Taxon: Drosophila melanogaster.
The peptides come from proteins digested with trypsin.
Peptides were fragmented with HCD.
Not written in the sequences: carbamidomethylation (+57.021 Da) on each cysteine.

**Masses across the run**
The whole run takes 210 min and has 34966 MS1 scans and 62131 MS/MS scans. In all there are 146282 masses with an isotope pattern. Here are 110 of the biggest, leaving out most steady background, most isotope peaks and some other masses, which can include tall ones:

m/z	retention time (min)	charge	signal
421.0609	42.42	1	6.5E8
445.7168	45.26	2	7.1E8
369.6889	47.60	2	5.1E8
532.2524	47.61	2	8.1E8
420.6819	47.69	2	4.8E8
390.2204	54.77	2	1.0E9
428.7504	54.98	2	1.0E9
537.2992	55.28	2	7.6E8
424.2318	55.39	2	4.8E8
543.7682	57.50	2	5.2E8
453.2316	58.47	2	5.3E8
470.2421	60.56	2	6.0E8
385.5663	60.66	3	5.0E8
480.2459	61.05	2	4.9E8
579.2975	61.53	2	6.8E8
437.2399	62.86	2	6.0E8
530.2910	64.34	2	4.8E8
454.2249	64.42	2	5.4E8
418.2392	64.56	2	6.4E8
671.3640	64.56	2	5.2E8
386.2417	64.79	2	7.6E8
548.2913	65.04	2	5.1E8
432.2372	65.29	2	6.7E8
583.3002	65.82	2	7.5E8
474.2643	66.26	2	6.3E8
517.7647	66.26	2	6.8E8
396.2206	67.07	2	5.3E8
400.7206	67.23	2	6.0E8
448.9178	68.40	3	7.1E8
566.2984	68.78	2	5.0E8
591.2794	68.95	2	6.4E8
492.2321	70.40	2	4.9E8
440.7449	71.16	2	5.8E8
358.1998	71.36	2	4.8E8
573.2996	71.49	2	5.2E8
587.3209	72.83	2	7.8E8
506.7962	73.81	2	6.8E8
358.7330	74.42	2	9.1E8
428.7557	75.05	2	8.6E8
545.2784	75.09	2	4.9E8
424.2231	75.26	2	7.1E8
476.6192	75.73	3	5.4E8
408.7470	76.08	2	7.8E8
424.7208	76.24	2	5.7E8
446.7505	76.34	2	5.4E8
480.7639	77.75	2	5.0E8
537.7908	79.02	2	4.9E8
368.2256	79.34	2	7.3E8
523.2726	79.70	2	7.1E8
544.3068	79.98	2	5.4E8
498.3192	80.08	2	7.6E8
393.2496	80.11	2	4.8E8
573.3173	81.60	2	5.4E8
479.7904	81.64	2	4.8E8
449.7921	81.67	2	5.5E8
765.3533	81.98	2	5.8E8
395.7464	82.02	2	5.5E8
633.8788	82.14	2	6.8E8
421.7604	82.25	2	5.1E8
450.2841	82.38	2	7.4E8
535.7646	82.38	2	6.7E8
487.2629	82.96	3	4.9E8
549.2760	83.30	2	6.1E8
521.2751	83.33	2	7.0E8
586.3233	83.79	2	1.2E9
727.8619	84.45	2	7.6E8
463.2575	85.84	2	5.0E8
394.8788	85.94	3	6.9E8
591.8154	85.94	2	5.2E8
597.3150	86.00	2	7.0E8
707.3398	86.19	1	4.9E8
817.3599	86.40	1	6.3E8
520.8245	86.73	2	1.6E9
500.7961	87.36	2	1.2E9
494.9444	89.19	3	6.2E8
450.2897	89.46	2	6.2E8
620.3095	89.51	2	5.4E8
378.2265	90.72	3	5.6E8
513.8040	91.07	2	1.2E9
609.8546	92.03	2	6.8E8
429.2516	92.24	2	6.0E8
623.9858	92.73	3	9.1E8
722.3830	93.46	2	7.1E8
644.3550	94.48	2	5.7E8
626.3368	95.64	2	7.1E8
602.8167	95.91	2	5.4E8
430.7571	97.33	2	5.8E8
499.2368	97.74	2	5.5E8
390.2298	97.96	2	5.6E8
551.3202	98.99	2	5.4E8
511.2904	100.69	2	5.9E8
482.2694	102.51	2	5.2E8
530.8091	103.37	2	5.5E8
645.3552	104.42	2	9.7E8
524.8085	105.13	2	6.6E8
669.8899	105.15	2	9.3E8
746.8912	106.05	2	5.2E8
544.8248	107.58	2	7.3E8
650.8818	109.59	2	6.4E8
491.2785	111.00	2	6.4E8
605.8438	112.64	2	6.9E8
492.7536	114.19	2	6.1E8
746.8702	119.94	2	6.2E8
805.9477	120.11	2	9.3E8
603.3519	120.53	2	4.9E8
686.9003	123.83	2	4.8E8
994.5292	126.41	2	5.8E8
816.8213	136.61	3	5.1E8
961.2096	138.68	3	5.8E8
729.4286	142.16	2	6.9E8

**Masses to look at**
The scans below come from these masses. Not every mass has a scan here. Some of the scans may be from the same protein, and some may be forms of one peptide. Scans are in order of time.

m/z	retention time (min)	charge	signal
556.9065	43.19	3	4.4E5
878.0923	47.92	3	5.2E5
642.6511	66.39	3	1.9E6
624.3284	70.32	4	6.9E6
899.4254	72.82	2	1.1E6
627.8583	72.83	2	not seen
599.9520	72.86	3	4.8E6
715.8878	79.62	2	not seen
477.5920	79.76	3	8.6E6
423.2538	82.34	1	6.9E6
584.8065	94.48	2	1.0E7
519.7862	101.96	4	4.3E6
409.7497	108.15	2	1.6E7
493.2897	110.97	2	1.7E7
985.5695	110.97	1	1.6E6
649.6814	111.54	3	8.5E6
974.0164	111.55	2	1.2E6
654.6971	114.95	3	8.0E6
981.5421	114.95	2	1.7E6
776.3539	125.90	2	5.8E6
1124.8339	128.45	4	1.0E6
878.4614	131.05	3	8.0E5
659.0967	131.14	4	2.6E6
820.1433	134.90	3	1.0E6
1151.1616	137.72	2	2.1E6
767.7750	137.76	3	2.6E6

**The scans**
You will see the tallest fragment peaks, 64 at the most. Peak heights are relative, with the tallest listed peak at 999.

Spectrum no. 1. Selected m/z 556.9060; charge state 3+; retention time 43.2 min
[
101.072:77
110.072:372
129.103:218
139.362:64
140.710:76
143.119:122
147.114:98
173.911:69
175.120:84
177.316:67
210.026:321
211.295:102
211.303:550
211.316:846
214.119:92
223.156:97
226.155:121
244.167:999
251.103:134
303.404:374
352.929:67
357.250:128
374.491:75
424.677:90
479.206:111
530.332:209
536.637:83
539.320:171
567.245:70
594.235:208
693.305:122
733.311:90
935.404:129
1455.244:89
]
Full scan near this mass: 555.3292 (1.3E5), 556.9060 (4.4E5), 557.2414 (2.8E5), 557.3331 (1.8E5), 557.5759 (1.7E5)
Interpreted peaks: y1 = 175.12; y4 = 479.21; y5 = 594.24; y6 = 693.31; y8 = 935.40; b7++ = 424.68; a2 = 223.16; imm Q = 101.07; imm H = 110.07
What it could be:
  HICDHANQVDCSGR (confidence 0.90)
Protein: Tequila, isoform G (teq, Q9VSU2)

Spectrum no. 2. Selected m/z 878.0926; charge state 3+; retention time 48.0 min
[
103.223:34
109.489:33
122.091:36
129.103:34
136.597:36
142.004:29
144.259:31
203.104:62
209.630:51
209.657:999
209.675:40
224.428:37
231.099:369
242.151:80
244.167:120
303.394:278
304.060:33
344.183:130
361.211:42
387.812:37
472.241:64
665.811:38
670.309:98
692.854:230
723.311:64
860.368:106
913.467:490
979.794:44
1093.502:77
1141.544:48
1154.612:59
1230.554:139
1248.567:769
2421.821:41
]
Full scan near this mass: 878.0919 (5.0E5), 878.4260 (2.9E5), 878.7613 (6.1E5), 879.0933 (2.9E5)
Interpreted peaks: none made
What it could be: no reliable match

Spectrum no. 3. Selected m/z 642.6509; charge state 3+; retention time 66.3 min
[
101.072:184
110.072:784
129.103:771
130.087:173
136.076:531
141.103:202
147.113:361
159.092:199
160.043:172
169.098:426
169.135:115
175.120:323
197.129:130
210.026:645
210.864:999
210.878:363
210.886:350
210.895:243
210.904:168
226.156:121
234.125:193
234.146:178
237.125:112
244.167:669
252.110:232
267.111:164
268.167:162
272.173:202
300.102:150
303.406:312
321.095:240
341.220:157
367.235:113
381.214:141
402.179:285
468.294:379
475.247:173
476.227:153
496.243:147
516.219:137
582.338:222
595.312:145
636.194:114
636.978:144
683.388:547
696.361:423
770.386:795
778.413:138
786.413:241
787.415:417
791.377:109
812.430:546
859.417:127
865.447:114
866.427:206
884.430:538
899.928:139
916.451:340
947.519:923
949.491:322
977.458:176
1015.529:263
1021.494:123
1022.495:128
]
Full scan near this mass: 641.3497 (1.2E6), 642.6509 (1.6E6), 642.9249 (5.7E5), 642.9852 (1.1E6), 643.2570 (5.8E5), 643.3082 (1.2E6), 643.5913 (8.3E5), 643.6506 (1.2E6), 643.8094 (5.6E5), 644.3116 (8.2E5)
Interpreted peaks: y1 = 175.12; y2 = 272.17; y4 = 468.29; y5 = 582.34; y6 = 683.39; y7 = 812.43; y8 = 949.49; y8++ = 475.25; b7 = 791.38; b8 = 977.46; p-NH3+++ = 636.98; imm Q = 101.07; imm H = 110.07; imm W = 159.09
What it could be:
  KSCQVSTWHETNPVPR (confidence 0.99)
Protein: Glyoxylate reductase/hydroxypyruvate reductase (CG1236, Q8MR05)

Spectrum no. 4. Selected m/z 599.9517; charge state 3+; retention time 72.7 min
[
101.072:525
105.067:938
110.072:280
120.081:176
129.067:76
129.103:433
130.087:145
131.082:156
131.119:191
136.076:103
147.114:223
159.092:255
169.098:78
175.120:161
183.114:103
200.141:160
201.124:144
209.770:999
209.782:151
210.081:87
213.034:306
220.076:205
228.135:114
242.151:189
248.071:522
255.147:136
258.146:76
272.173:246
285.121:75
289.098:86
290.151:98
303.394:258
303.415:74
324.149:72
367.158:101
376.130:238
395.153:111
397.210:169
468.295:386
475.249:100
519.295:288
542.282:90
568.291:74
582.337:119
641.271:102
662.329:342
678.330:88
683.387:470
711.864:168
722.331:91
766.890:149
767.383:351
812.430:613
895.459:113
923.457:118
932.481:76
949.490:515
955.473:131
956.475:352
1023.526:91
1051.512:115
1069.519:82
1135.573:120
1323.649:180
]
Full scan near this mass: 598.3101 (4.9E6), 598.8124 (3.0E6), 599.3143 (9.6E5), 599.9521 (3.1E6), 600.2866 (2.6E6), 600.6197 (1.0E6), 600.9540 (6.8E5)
Compared with scan 3, this peptide measures about 128.10 Da lighter. Recurring here: scan 3's y1, y2, y4, y5, y6, y7, y8 and y8++.
Interpreted peaks: y1 = 175.12; y2 = 272.17; y4 = 468.30; y5 = 582.34; y6 = 683.39; y7 = 812.43; y8 = 949.49; y8++ = 475.25; y9 = 1135.57; y9++ = 568.29; y11 = 1323.65; y11++ = 662.33; y12++ = 711.86; b2 = 248.07; b3 = 376.13; y2-NH3 = 255.15; y13-H2O++ = 766.89; y13-NH3++ = 767.38; a2 = 220.08; int QV-CO = 200.14; int QV = 228.14; int CQ = 289.10; int WH = 324.15; imm Q = 101.07; imm H = 110.07; imm W = 159.09
What it could be:
  SCQVSTWHETNPVPR (confidence 0.99)
Protein: Glyoxylate reductase/hydroxypyruvate reductase (CG1236, Q8MR05)

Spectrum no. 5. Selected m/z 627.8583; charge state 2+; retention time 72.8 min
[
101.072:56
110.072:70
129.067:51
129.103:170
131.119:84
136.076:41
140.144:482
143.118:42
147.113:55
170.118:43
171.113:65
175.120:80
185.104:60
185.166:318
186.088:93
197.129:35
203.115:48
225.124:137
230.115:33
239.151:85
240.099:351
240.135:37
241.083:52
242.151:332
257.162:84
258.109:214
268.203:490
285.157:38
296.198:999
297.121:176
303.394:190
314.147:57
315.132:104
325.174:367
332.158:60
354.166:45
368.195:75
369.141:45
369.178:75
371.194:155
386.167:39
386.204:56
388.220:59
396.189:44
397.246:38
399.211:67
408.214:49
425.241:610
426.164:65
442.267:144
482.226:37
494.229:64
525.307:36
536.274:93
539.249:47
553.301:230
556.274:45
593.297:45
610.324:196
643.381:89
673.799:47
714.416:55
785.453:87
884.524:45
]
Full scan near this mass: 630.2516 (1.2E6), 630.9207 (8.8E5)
Interpreted peaks: y1 = 147.11; y6 = 643.38; y7 = 714.42; y8 = 785.45; y9 = 884.52; b2 = 171.11; b3 = 242.15; b4 = 371.19; y1-H2O = 129.10; a2 = 143.12; imm Q = 101.07
What it could be:
  VAAEVAAPLSQAK (confidence 0.90)
Protein: Flotillin-1 (Flo1, O61491)

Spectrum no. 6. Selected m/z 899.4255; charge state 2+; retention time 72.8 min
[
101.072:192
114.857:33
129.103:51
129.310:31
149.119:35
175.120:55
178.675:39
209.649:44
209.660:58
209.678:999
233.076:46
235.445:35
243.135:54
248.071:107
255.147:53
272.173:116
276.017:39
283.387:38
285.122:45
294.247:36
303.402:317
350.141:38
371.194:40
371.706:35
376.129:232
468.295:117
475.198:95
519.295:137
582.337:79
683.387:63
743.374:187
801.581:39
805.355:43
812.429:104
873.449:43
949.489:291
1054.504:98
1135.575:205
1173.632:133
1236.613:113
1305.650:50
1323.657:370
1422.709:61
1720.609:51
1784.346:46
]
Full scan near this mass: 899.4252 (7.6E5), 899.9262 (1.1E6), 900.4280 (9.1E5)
The same neutral mass as scan 4, in a different charge state and at about the same time. The peaks in common include that scan's y2, y4, y5, y6, y7, y8, y9 and y11.
Interpreted peaks: y1 = 175.12; y2 = 272.17; y4 = 468.30; y5 = 582.34; y6 = 683.39; y7 = 812.43; y8 = 949.49; y9 = 1135.58; y10 = 1236.61; y11 = 1323.66; y12 = 1422.71; b2 = 248.07; b3 = 376.13; b4 = 475.20; y2-NH3 = 255.15; y11-H2O = 1305.65; imm Q = 101.07
What it could be:
  SCQVSTWHETNPVPR (confidence 0.99)
Protein: Glyoxylate reductase/hydroxypyruvate reductase (CG1236, Q8MR05)

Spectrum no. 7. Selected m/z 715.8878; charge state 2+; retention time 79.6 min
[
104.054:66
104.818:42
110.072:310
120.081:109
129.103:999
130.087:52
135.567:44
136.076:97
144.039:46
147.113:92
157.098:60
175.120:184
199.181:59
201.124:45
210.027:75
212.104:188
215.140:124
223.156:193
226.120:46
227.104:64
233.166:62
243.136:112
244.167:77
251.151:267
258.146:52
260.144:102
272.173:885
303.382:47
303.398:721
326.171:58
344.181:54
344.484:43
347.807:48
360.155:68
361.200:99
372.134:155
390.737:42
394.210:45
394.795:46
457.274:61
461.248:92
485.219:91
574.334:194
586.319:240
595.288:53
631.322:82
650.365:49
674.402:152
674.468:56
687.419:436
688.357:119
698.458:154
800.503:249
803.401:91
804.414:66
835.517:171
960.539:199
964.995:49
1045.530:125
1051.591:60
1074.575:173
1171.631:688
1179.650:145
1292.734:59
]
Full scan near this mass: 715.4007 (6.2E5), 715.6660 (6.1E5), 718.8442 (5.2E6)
Interpreted peaks: y1 = 175.12; y4 = 461.25; y5 = 574.33; y6 = 687.42; y7 = 800.50; y8 = 960.54; y9 = 1074.58; y10 = 1171.63; y10++ = 586.32; y11++ = 650.37; b2 = 260.14; int PNC = 372.13; int PNCI = 485.22; imm M = 104.05
What it could be:
  MKPNCILINTAR (confidence 0.99)
Protein: Glyoxylate reductase/hydroxypyruvate reductase (CG1236, Q8MR05)

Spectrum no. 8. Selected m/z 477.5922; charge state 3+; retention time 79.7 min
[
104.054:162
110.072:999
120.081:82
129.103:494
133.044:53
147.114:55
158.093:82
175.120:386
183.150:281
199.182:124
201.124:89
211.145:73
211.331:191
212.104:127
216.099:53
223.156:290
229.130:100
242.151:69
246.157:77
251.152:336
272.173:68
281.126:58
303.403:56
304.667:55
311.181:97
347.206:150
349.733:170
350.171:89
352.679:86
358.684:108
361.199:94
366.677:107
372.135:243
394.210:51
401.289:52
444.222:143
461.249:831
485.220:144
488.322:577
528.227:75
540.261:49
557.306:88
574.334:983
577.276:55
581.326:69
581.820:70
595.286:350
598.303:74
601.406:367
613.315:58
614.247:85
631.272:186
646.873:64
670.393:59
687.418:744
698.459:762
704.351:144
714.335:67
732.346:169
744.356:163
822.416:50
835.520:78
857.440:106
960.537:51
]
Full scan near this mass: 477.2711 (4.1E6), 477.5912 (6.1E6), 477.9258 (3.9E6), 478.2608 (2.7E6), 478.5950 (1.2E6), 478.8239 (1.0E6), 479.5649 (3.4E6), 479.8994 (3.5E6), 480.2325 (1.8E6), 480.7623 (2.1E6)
The same neutral mass as scan 7, in a different charge state and at about the same time. Shared peaks include scan 7's y1, y4, y5, y6 and y8.
Interpreted peaks: y1 = 175.12; y2 = 246.16; y3 = 347.21; y4 = 461.25; y5 = 574.33; y6 = 687.42; y8 = 960.54; b5 = 631.27; b6 = 744.36; b7 = 857.44; y1-NH3 = 158.09; y2-NH3 = 229.13; y4-NH3 = 444.22; y5-NH3 = 557.31; y6-NH3 = 670.39; b5-NH3 = 614.25; int PNC = 372.14; int PNCI = 485.22; int PNCIL = 598.30; imm M = 104.05; imm C(cam) = 133.04
What it could be:
  MKPNCILINTAR (confidence 0.98)
Protein: Glyoxylate reductase/hydroxypyruvate reductase (CG1236, Q8MR05)
Probably mixed in: HLQTDHPLSIIR (3+, m/z 477.27): b2 = 251.15; y3 = 401.29; y4 = 488.32; b5 = 595.29; y5 = 601.41; y6 = 698.46; b6 = 732.35; y7 = 835.52

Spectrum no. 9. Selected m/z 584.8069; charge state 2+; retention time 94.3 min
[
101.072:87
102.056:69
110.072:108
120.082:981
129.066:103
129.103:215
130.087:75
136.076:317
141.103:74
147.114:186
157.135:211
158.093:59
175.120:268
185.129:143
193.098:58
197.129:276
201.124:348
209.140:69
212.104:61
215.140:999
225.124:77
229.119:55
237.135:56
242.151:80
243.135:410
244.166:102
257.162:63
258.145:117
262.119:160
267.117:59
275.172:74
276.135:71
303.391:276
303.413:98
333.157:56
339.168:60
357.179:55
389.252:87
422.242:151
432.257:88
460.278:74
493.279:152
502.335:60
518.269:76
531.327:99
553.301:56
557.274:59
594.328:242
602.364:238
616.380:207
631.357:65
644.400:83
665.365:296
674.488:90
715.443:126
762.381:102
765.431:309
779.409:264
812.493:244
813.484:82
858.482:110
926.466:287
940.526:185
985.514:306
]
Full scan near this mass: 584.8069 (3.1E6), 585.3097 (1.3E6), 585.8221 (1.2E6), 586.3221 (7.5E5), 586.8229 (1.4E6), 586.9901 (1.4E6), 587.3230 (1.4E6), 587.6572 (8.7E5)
Interpreted peaks: y1 = 147.11; y2 = 275.17; y3 = 422.24; y4 = 493.28; y5 = 594.33; y6 = 665.37; y7 = 779.41; b2 = 243.14; y1-H2O = 129.10; y1-NH3 = 130.09; y2-H2O = 257.16; y2-NH3 = 258.15; y7-NH3 = 762.38; b2-H2O = 225.12; b5-H2O = 557.27; a1 = 102.06; a2 = 215.14; int FN = 262.12; int FQ = 276.14; int FNA = 333.16; imm Q = 101.07; imm F = 120.08
What it could be:
  EIFNATAFQK (confidence 0.99)
Protein: Glyoxylate reductase/hydroxypyruvate reductase (CG1236, Q8MR05)
Probably mixed in: ALGYYAVVTGR (2+, m/z 585.32): y1 = 175.12; b2 = 185.13; b3 = 242.15; y4 = 432.26; y5 = 531.33; y6 = 602.36; y7 = 765.43; y9 = 985.51

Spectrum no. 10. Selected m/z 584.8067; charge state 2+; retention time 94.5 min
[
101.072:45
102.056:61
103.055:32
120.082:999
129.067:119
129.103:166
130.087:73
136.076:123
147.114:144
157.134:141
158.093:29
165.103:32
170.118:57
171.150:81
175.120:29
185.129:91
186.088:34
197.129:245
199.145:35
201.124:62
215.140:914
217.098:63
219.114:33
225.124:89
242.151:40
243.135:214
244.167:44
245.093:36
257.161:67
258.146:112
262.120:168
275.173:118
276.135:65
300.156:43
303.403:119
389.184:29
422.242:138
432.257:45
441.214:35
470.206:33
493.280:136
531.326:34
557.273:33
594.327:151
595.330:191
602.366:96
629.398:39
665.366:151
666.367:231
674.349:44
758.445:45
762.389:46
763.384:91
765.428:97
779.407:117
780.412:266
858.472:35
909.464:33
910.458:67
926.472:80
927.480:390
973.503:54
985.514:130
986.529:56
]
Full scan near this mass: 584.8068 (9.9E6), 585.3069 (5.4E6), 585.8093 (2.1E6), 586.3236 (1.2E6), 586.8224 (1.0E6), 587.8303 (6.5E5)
Same precursor as scan 9 and at about the same time. Recurring here: that scan's b2, y1, y2, y3, y4, y5, y6 and y7.
Interpreted peaks: y1 = 147.11; y2 = 275.17; y3 = 422.24; y4 = 493.28; y5 = 594.33; y6 = 665.37; y7 = 779.41; y8 = 926.47; b2 = 243.14; y1-H2O = 129.10; y1-NH3 = 130.09; y2-H2O = 257.16; y2-NH3 = 258.15; y7-NH3 = 762.39; b2-H2O = 225.12; b5-H2O = 557.27; a1 = 102.06; a2 = 215.14; int NA-CO = 158.09; int NA = 186.09; int AF = 219.11; int FN = 262.12; int FQ = 276.14; imm Q = 101.07; imm F = 120.08
What it could be:
  EIFNATAFQK (confidence 0.99)
Protein: Glyoxylate reductase/hydroxypyruvate reductase (CG1236, Q8MR05)
Probably mixed in: ALGYYAVVTGR (2+, m/z 585.32): y1 = 175.12; b2 = 185.13; b3 = 242.15; y4 = 432.26; y5 = 531.33; y6 = 602.37; y7 = 765.43; y9 = 985.51

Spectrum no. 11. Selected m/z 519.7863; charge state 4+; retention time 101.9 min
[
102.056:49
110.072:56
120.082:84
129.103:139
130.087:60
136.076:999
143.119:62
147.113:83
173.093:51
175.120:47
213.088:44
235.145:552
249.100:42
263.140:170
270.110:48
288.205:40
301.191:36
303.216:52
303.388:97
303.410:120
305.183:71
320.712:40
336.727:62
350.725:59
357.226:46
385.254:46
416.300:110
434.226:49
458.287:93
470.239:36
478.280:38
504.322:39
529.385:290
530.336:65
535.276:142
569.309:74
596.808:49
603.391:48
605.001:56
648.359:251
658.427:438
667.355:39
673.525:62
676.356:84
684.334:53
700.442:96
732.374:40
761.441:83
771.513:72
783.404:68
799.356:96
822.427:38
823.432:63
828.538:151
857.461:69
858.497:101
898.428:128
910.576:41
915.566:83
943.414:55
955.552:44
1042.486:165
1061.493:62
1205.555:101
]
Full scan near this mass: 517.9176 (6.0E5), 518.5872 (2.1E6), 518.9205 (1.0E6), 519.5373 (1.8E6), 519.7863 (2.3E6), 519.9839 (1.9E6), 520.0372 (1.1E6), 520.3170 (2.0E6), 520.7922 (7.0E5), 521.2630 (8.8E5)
Interpreted peaks: y1 = 147.11; y2 = 303.22; y3 = 416.30; y4 = 529.39; y5 = 658.43; y6 = 771.51; y7 = 828.54; y8 = 915.57; y8++ = 458.29; y15++ = 857.46; y16+++ = 605.00; b2 = 263.14; y1-H2O = 129.10; y1-NH3 = 130.09; y5-H2O++ = 320.71; a2 = 235.15; int PD = 213.09; int VTR = 357.23; int TRPD = 470.24; imm E = 102.06; imm Y = 136.08
What it could be:
  VYVTRPDVDDSGLELLRK isolated at M+1 (confidence 0.99)
Protein: Glyoxylate reductase/hydroxypyruvate reductase (CG1236, Q8MR05)

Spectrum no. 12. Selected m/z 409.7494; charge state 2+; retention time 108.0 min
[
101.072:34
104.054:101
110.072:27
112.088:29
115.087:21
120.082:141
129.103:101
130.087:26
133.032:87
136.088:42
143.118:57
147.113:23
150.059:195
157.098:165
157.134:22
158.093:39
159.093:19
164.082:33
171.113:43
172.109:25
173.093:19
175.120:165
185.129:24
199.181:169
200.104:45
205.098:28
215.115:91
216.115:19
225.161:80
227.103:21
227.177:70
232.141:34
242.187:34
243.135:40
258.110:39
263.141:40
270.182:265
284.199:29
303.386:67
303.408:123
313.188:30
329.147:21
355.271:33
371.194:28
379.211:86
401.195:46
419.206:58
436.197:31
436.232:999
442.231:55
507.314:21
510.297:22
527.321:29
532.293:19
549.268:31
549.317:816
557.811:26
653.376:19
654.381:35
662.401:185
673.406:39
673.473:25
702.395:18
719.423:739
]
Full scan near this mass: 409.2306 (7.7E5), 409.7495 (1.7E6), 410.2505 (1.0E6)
Interpreted peaks: y1 = 175.12; y2 = 232.14; y3 = 379.21; y4 = 436.23; y5 = 549.32; y6 = 662.40; y7 = 719.42; b2 = 157.10; b3 = 270.18; y1-NH3 = 158.09; y2-NH3 = 215.12; y4-NH3 = 419.21; y5-NH3 = 532.29; y7-NH3 = 702.40; a2 = 129.10; a3 = 242.19; int GL-CO = 143.12; int GL = 171.11; int LL-CO = 199.18; int GF = 205.10; int LL = 227.18; int GLL = 284.20; imm R-NH3 = 112.09; imm F = 120.08
What it could be:
  VGLLGFGR (confidence 0.99)
Protein: Glyoxylate reductase/hydroxypyruvate reductase (CG1236, Q8MR05)

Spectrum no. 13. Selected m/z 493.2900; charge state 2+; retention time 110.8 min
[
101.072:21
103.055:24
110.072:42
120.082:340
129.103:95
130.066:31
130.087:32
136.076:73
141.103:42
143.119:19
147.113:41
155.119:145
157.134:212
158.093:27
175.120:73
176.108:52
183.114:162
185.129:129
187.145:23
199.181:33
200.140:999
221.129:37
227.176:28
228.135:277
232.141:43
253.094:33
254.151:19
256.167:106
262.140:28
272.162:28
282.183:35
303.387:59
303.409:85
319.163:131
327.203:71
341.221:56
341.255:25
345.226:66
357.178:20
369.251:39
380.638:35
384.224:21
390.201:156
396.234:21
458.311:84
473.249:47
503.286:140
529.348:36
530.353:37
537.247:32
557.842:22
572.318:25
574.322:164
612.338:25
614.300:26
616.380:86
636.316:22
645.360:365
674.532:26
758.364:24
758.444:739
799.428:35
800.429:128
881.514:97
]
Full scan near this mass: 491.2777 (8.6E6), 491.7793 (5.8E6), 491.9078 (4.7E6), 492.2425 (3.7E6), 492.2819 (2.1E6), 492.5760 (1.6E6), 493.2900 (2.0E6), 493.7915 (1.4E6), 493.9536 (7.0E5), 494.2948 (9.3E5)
Interpreted peaks: y1 = 147.11; y2 = 262.14; y3 = 319.16; y4 = 390.20; y5 = 503.29; y6 = 574.32; y7 = 645.36; y8 = 758.44; b2 = 228.14; b3 = 341.22; y1-H2O = 129.10; y1-NH3 = 130.09; a2 = 200.14; int LA-CO = 157.13; int LA = 185.13; int IL-CO = 199.18; int IL = 227.18; int LAA = 256.17; int AALA = 327.20; int LAGD = 357.18; int ILAA = 369.25
What it could be:
  NILAALAGDK (confidence 0.99)
Protein: Glyoxylate reductase/hydroxypyruvate reductase (CG1236, Q8MR05)

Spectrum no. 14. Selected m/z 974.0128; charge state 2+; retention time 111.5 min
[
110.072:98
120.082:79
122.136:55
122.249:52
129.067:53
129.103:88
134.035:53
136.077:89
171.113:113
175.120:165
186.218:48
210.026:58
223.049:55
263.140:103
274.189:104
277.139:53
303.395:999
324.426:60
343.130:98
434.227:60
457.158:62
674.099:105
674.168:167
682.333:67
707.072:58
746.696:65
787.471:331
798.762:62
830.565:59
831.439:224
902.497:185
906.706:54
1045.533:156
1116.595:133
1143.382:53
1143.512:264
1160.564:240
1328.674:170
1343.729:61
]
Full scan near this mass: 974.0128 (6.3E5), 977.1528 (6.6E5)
Interpreted peaks: y1 = 175.12; y7 = 787.47; y8 = 902.50; y10 = 1116.60; y12 = 1328.67; b2 = 263.14; b7 = 831.44; b9 = 1045.53; b10 = 1160.56; int GL = 171.11; imm Y = 136.08
What it could be:
  VYVTRPDVDDSGLELLR (confidence 0.90)
Protein: Glyoxylate reductase/hydroxypyruvate reductase (CG1236, Q8MR05)

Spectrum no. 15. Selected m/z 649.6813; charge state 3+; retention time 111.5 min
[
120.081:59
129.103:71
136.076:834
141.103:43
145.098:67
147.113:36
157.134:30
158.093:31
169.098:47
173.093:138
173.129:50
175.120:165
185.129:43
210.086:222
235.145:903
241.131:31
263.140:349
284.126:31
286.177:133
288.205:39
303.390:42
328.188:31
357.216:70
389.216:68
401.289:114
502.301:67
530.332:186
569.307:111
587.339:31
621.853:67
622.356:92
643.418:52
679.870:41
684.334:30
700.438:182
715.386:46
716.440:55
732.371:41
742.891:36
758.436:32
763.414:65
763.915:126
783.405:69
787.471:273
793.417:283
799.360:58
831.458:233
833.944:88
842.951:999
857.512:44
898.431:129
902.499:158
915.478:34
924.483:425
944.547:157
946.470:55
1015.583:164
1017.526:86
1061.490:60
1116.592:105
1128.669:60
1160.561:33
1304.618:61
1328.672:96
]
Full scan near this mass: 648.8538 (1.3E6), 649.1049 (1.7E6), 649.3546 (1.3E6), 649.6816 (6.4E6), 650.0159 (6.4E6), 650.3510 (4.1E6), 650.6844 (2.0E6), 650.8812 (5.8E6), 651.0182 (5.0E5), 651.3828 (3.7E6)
Same neutral mass as scan 14, in a different charge state and at about the same time. Shared peaks include scan 14's b2, b10, y1, y7, y8, y10 and y12.
Interpreted peaks: y1 = 175.12; y2 = 288.21; y3 = 401.29; y4 = 530.33; y5 = 643.42; y6 = 700.44; y7 = 787.47; y8 = 902.50; y9 = 1017.53; y10 = 1116.59; y12 = 1328.67; y13++ = 742.89; y14++ = 793.42; y15++ = 842.95; y16++ = 924.48; b2 = 263.14; b10 = 1160.56; b12 = 1304.62; y1-NH3 = 158.09; y15-H2O++ = 833.94; y16-H2O++ = 915.48; a2 = 235.15; imm Y = 136.08
What it could be:
  VYVTRPDVDDSGLELLR (confidence 0.99)
Protein: Glyoxylate reductase/hydroxypyruvate reductase (CG1236, Q8MR05)

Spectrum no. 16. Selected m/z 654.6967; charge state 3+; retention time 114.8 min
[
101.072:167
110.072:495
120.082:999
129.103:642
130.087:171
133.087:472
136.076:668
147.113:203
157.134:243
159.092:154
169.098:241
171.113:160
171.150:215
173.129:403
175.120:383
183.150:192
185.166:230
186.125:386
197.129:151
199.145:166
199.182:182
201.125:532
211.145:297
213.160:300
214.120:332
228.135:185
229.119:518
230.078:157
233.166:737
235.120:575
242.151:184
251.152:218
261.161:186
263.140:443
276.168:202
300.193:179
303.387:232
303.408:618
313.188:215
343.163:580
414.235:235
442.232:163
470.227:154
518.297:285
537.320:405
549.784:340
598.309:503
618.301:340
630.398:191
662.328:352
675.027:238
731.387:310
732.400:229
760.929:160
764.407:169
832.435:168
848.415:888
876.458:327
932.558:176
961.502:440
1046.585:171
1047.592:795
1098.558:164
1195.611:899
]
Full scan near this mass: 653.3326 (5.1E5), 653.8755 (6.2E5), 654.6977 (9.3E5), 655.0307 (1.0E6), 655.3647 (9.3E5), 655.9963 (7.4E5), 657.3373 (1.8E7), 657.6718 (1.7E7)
Interpreted peaks: y1 = 175.12; y2 = 276.17; y4 = 518.30; y8 = 848.42; y9 = 961.50; y10 = 1098.56; y10++ = 549.78; y11 = 1195.61; y11++ = 598.31; y14++ = 760.93; b2 = 229.12; b3 = 343.16; b4 = 442.23; a2 = 201.13; a4 = 414.24; int NVV = 313.19; imm H = 110.07
What it could be:
  LDNVVILPHIGSADIETR (confidence 0.99)
Protein: Glyoxylate reductase/hydroxypyruvate reductase (CG1236, Q8MR05)

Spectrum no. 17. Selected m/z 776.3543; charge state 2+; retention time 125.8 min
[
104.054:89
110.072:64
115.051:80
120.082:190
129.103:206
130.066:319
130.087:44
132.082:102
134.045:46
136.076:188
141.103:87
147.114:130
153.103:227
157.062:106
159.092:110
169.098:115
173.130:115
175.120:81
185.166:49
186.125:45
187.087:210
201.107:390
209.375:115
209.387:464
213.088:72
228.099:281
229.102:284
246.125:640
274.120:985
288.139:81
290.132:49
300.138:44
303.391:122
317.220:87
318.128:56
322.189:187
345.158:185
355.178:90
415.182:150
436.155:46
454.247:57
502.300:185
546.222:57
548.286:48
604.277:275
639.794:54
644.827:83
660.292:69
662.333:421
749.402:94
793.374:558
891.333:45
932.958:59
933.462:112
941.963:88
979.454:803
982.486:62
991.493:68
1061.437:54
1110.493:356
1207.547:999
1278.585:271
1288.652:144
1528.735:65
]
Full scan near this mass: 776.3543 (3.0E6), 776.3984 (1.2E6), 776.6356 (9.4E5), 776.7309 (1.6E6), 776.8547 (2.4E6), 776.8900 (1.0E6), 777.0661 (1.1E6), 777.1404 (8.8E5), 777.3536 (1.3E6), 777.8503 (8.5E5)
Interpreted peaks: y1 = 147.11; y3 = 317.22; y5 = 502.30; y6 = 662.33; y7 = 793.37; y8 = 979.45; y9 = 1110.49; y10 = 1207.55; y10++ = 604.28; y11 = 1278.59; y11++ = 639.79; b2 = 274.12; b3 = 345.16; y1-H2O = 129.10; y1-NH3 = 130.09; a2 = 246.13; int AP-CO = 141.10; int AP = 169.10; int PM-CO = 201.11; int PM = 229.10; int MW-CO = 290.13; int APM = 300.14; int MW = 318.13; int WAP = 355.18; int PMW = 415.18; int PMWM = 546.22; imm M = 104.05; imm W = 159.09
What it could be:
  SWAPMWMCGQGLK (confidence 0.99)
Protein: Glyoxylate reductase/hydroxypyruvate reductase (CG1236, Q8MR05)

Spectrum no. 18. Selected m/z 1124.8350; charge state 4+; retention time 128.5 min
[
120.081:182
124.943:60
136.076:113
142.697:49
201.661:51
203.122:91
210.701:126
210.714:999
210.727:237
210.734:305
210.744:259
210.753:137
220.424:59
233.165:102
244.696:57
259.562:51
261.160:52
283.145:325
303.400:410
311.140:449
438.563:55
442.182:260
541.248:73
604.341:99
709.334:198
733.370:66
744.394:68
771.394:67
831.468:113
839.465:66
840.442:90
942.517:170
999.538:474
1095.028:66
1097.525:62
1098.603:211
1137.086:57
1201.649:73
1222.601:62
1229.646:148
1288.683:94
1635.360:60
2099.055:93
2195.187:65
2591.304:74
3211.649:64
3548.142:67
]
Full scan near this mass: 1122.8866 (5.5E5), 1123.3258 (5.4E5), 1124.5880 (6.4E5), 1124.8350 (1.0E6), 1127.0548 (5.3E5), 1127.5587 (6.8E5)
Interpreted peaks: none made
What it could be: no confident match

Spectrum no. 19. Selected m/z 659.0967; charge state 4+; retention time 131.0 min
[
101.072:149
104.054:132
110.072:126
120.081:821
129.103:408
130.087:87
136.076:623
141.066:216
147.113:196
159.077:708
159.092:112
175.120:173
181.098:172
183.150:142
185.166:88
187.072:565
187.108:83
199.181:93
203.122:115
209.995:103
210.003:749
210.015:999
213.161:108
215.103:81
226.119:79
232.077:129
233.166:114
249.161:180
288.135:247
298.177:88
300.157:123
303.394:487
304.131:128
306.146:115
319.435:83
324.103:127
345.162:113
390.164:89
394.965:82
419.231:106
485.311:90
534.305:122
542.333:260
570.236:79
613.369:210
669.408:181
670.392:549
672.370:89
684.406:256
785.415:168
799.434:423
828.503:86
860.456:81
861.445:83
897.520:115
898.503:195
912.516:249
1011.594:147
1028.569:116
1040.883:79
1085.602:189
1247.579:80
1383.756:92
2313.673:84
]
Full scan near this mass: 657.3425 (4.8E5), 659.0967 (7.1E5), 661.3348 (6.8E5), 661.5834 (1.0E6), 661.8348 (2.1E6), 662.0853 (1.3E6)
Interpreted peaks: y1 = 147.11; y4 = 485.31; y5 = 542.33; y6 = 613.37; y7 = 684.41; y8 = 799.43; y9 = 912.52; y10 = 1011.59; y13 = 1383.76; b2 = 187.07; b3 = 300.16; y1-H2O = 129.10; y1-NH3 = 130.09; a2 = 159.08; int AGP = 226.12; int CAL = 345.16; imm Q = 101.07; imm Y = 136.08
What it could be:
  DALYCALTDKVDKEVLDAAGPQLK (confidence 0.90)
Protein: Glyoxylate reductase/hydroxypyruvate reductase (CG1236, Q8MR05)

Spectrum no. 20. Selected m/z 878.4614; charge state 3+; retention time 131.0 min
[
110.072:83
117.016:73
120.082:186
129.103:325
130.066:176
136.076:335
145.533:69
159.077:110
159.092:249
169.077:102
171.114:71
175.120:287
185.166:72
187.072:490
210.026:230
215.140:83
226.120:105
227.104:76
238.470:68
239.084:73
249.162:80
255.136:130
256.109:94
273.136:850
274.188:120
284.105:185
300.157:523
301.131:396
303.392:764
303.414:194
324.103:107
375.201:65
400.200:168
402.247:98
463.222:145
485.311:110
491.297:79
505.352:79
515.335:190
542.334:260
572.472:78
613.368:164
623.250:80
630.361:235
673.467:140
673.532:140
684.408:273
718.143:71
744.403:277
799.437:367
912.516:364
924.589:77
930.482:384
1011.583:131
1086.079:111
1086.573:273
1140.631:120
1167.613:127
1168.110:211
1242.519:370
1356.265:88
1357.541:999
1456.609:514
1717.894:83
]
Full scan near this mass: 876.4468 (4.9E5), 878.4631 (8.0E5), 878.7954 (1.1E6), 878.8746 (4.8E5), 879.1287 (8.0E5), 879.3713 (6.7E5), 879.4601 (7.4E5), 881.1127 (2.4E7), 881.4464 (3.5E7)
The same neutral mass as scan 19, in a different charge state and at about the same time. Recurring here: that scan's b3, y4, y5, y6, y7, y8, y9 and y10.
Interpreted peaks: y4 = 485.31; y5 = 542.33; y6 = 613.37; y7 = 684.41; y8 = 799.44; y9 = 912.52; y10 = 1011.58; y11 = 1140.63; y20++ = 1086.08; y21++ = 1167.61; b2 = 187.07; b3 = 300.16; b4 = 463.22; b5 = 623.25; y1-H2O = 129.10; a2 = 159.08; int AGP = 226.12; imm Y = 136.08; y20++ 13C = 1086.57; y21++ 13C = 1168.11
What it could be:
  DALYCALTDKVDKEVLDAAGPQLK (confidence 0.99)
Protein: Glyoxylate reductase/hydroxypyruvate reductase (CG1236, Q8MR05)

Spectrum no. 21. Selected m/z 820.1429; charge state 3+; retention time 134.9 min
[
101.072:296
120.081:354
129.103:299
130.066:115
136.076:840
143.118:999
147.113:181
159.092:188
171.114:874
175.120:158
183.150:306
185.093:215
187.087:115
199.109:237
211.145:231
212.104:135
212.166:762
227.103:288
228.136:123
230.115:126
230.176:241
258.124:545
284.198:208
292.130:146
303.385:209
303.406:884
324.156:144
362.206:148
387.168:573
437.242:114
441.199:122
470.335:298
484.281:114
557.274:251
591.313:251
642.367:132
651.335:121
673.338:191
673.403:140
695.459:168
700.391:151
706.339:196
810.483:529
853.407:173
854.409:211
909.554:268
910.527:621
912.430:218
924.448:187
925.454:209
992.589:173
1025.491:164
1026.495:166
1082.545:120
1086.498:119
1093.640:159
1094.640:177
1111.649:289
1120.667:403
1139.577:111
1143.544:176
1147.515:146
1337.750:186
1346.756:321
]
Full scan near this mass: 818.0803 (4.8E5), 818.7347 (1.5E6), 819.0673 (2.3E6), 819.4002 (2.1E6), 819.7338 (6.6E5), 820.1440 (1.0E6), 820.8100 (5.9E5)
Interpreted peaks: y1 = 147.11; y4 = 470.34; y6 = 700.39; y8 = 910.53; y10 = 1120.67; y12 = 1346.76; b7 = 695.46; b8 = 810.48; b9 = 909.55; b11 = 1111.65; b13 = 1337.75; y1-H2O = 129.10; b10-H2O = 992.59; b11-H2O = 1093.64; int PEP = 324.16; int PEPL = 437.24; int PIDD = 441.20; int PLPIDD = 651.34; b11-H2O 13C = 1094.64
What it could be:
  RILAAGLDVTTPEPLPIDDPLLK isolated at M+1 (confidence 0.90)
Protein: Glyoxylate reductase/hydroxypyruvate reductase (CG1236, Q8MR05)

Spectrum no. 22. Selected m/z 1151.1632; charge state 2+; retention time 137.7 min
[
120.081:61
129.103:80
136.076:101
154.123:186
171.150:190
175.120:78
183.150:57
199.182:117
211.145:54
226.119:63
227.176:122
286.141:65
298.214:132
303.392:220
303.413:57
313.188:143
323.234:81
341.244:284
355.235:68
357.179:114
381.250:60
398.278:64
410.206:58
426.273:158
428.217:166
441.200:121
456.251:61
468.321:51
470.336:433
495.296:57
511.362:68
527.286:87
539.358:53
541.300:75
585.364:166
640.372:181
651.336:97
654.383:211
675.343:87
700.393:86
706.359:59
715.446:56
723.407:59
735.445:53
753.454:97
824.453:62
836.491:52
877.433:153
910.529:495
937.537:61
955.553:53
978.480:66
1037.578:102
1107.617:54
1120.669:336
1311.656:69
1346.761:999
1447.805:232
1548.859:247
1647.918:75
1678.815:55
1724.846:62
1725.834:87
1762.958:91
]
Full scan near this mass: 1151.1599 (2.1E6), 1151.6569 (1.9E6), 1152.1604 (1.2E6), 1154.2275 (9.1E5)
Interpreted peaks: y4 = 470.34; y5 = 585.36; y6 = 700.39; y8 = 910.53; y10 = 1120.67; y12 = 1346.76; y13 = 1447.81; y14 = 1548.86; y15 = 1647.92; y16 = 1762.96; b2 = 227.18; b3 = 298.21; b5 = 426.27; b6 = 539.36; b7 = 654.38; b8 = 753.45; b10 = 955.55; y1-H2O = 129.10; b8-H2O = 735.45; b9-H2O = 836.49; b10-H2O = 937.54; a2 = 199.18; a5 = 398.28; a6 = 511.36; int PL-CO = 183.15; int PL = 211.15; int GLD = 286.14; int LAAG = 313.19; int AGLD = 357.18; int PIDD = 441.20; int PLPIDD = 651.34
What it could be:
  ILAAGLDVTTPEPLPIDDPLLK (confidence 0.90)
Protein: Glyoxylate reductase/hydroxypyruvate reductase (CG1236, Q8MR05)

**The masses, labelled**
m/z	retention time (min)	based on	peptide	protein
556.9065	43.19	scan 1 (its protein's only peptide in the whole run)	HICDHANQVDCSGR	teq (rests on one peptide)
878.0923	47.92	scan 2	not assigned	-
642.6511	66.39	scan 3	KSCQVSTWHETNPVPR	Glyoxylate reductase/hydroxypyruvate reductase (Q8MR05)
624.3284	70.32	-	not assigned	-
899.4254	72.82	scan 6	SCQVSTWHETNPVPR	Glyoxylate reductase/hydroxypyruvate reductase (Q8MR05)
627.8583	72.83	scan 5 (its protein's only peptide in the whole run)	VAAEVAAPLSQAK	Flo1 (rests on one peptide)
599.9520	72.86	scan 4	SCQVSTWHETNPVPR	Glyoxylate reductase/hydroxypyruvate reductase (Q8MR05)
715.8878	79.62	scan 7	MKPNCILINTAR	Glyoxylate reductase/hydroxypyruvate reductase (Q8MR05)
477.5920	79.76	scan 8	MKPNCILINTAR	Glyoxylate reductase/hydroxypyruvate reductase (Q8MR05)
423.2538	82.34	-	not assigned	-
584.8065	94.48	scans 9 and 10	EIFNATAFQK	Glyoxylate reductase/hydroxypyruvate reductase (Q8MR05)
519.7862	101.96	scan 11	VYVTRPDVDDSGLELLRK isolated at M+1	Glyoxylate reductase/hydroxypyruvate reductase (Q8MR05)
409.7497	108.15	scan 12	VGLLGFGR	Glyoxylate reductase/hydroxypyruvate reductase (Q8MR05)
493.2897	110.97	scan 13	NILAALAGDK	Glyoxylate reductase/hydroxypyruvate reductase (Q8MR05)
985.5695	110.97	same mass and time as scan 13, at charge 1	NILAALAGDK	Glyoxylate reductase/hydroxypyruvate reductase (Q8MR05)
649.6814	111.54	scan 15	VYVTRPDVDDSGLELLR	Glyoxylate reductase/hydroxypyruvate reductase (Q8MR05)
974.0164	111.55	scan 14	VYVTRPDVDDSGLELLR	Glyoxylate reductase/hydroxypyruvate reductase (Q8MR05)
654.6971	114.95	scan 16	LDNVVILPHIGSADIETR	Glyoxylate reductase/hydroxypyruvate reductase (Q8MR05)
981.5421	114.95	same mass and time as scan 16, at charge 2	LDNVVILPHIGSADIETR	Glyoxylate reductase/hydroxypyruvate reductase (Q8MR05)
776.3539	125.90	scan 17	SWAPMWMCGQGLK	Glyoxylate reductase/hydroxypyruvate reductase (Q8MR05)
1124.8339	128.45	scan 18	not assigned	-
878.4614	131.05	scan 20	DALYCALTDKVDKEVLDAAGPQLK	Glyoxylate reductase/hydroxypyruvate reductase (Q8MR05)
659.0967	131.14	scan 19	DALYCALTDKVDKEVLDAAGPQLK	Glyoxylate reductase/hydroxypyruvate reductase (Q8MR05)
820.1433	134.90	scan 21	RILAAGLDVTTPEPLPIDDPLLK isolated at M+1	Glyoxylate reductase/hydroxypyruvate reductase (Q8MR05)
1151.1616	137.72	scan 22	ILAAGLDVTTPEPLPIDDPLLK	Glyoxylate reductase/hydroxypyruvate reductase (Q8MR05)
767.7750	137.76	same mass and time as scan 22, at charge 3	ILAAGLDVTTPEPLPIDDPLLK	Glyoxylate reductase/hydroxypyruvate reductase (Q8MR05)

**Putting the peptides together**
- Scans 3, 4, 6, 7, 8, 9, 10, 11, 12, 13, 14, 15, 16, 17, 19, 20, 21 and 22: 13 peptides of Glyoxylate reductase/hydroxypyruvate reductase (CG1236, Q8MR05). These scans cover residues 44-76, 87-110, 174-186, 190-197, 258-279, 296-336 and 346-355 of its 362 residues.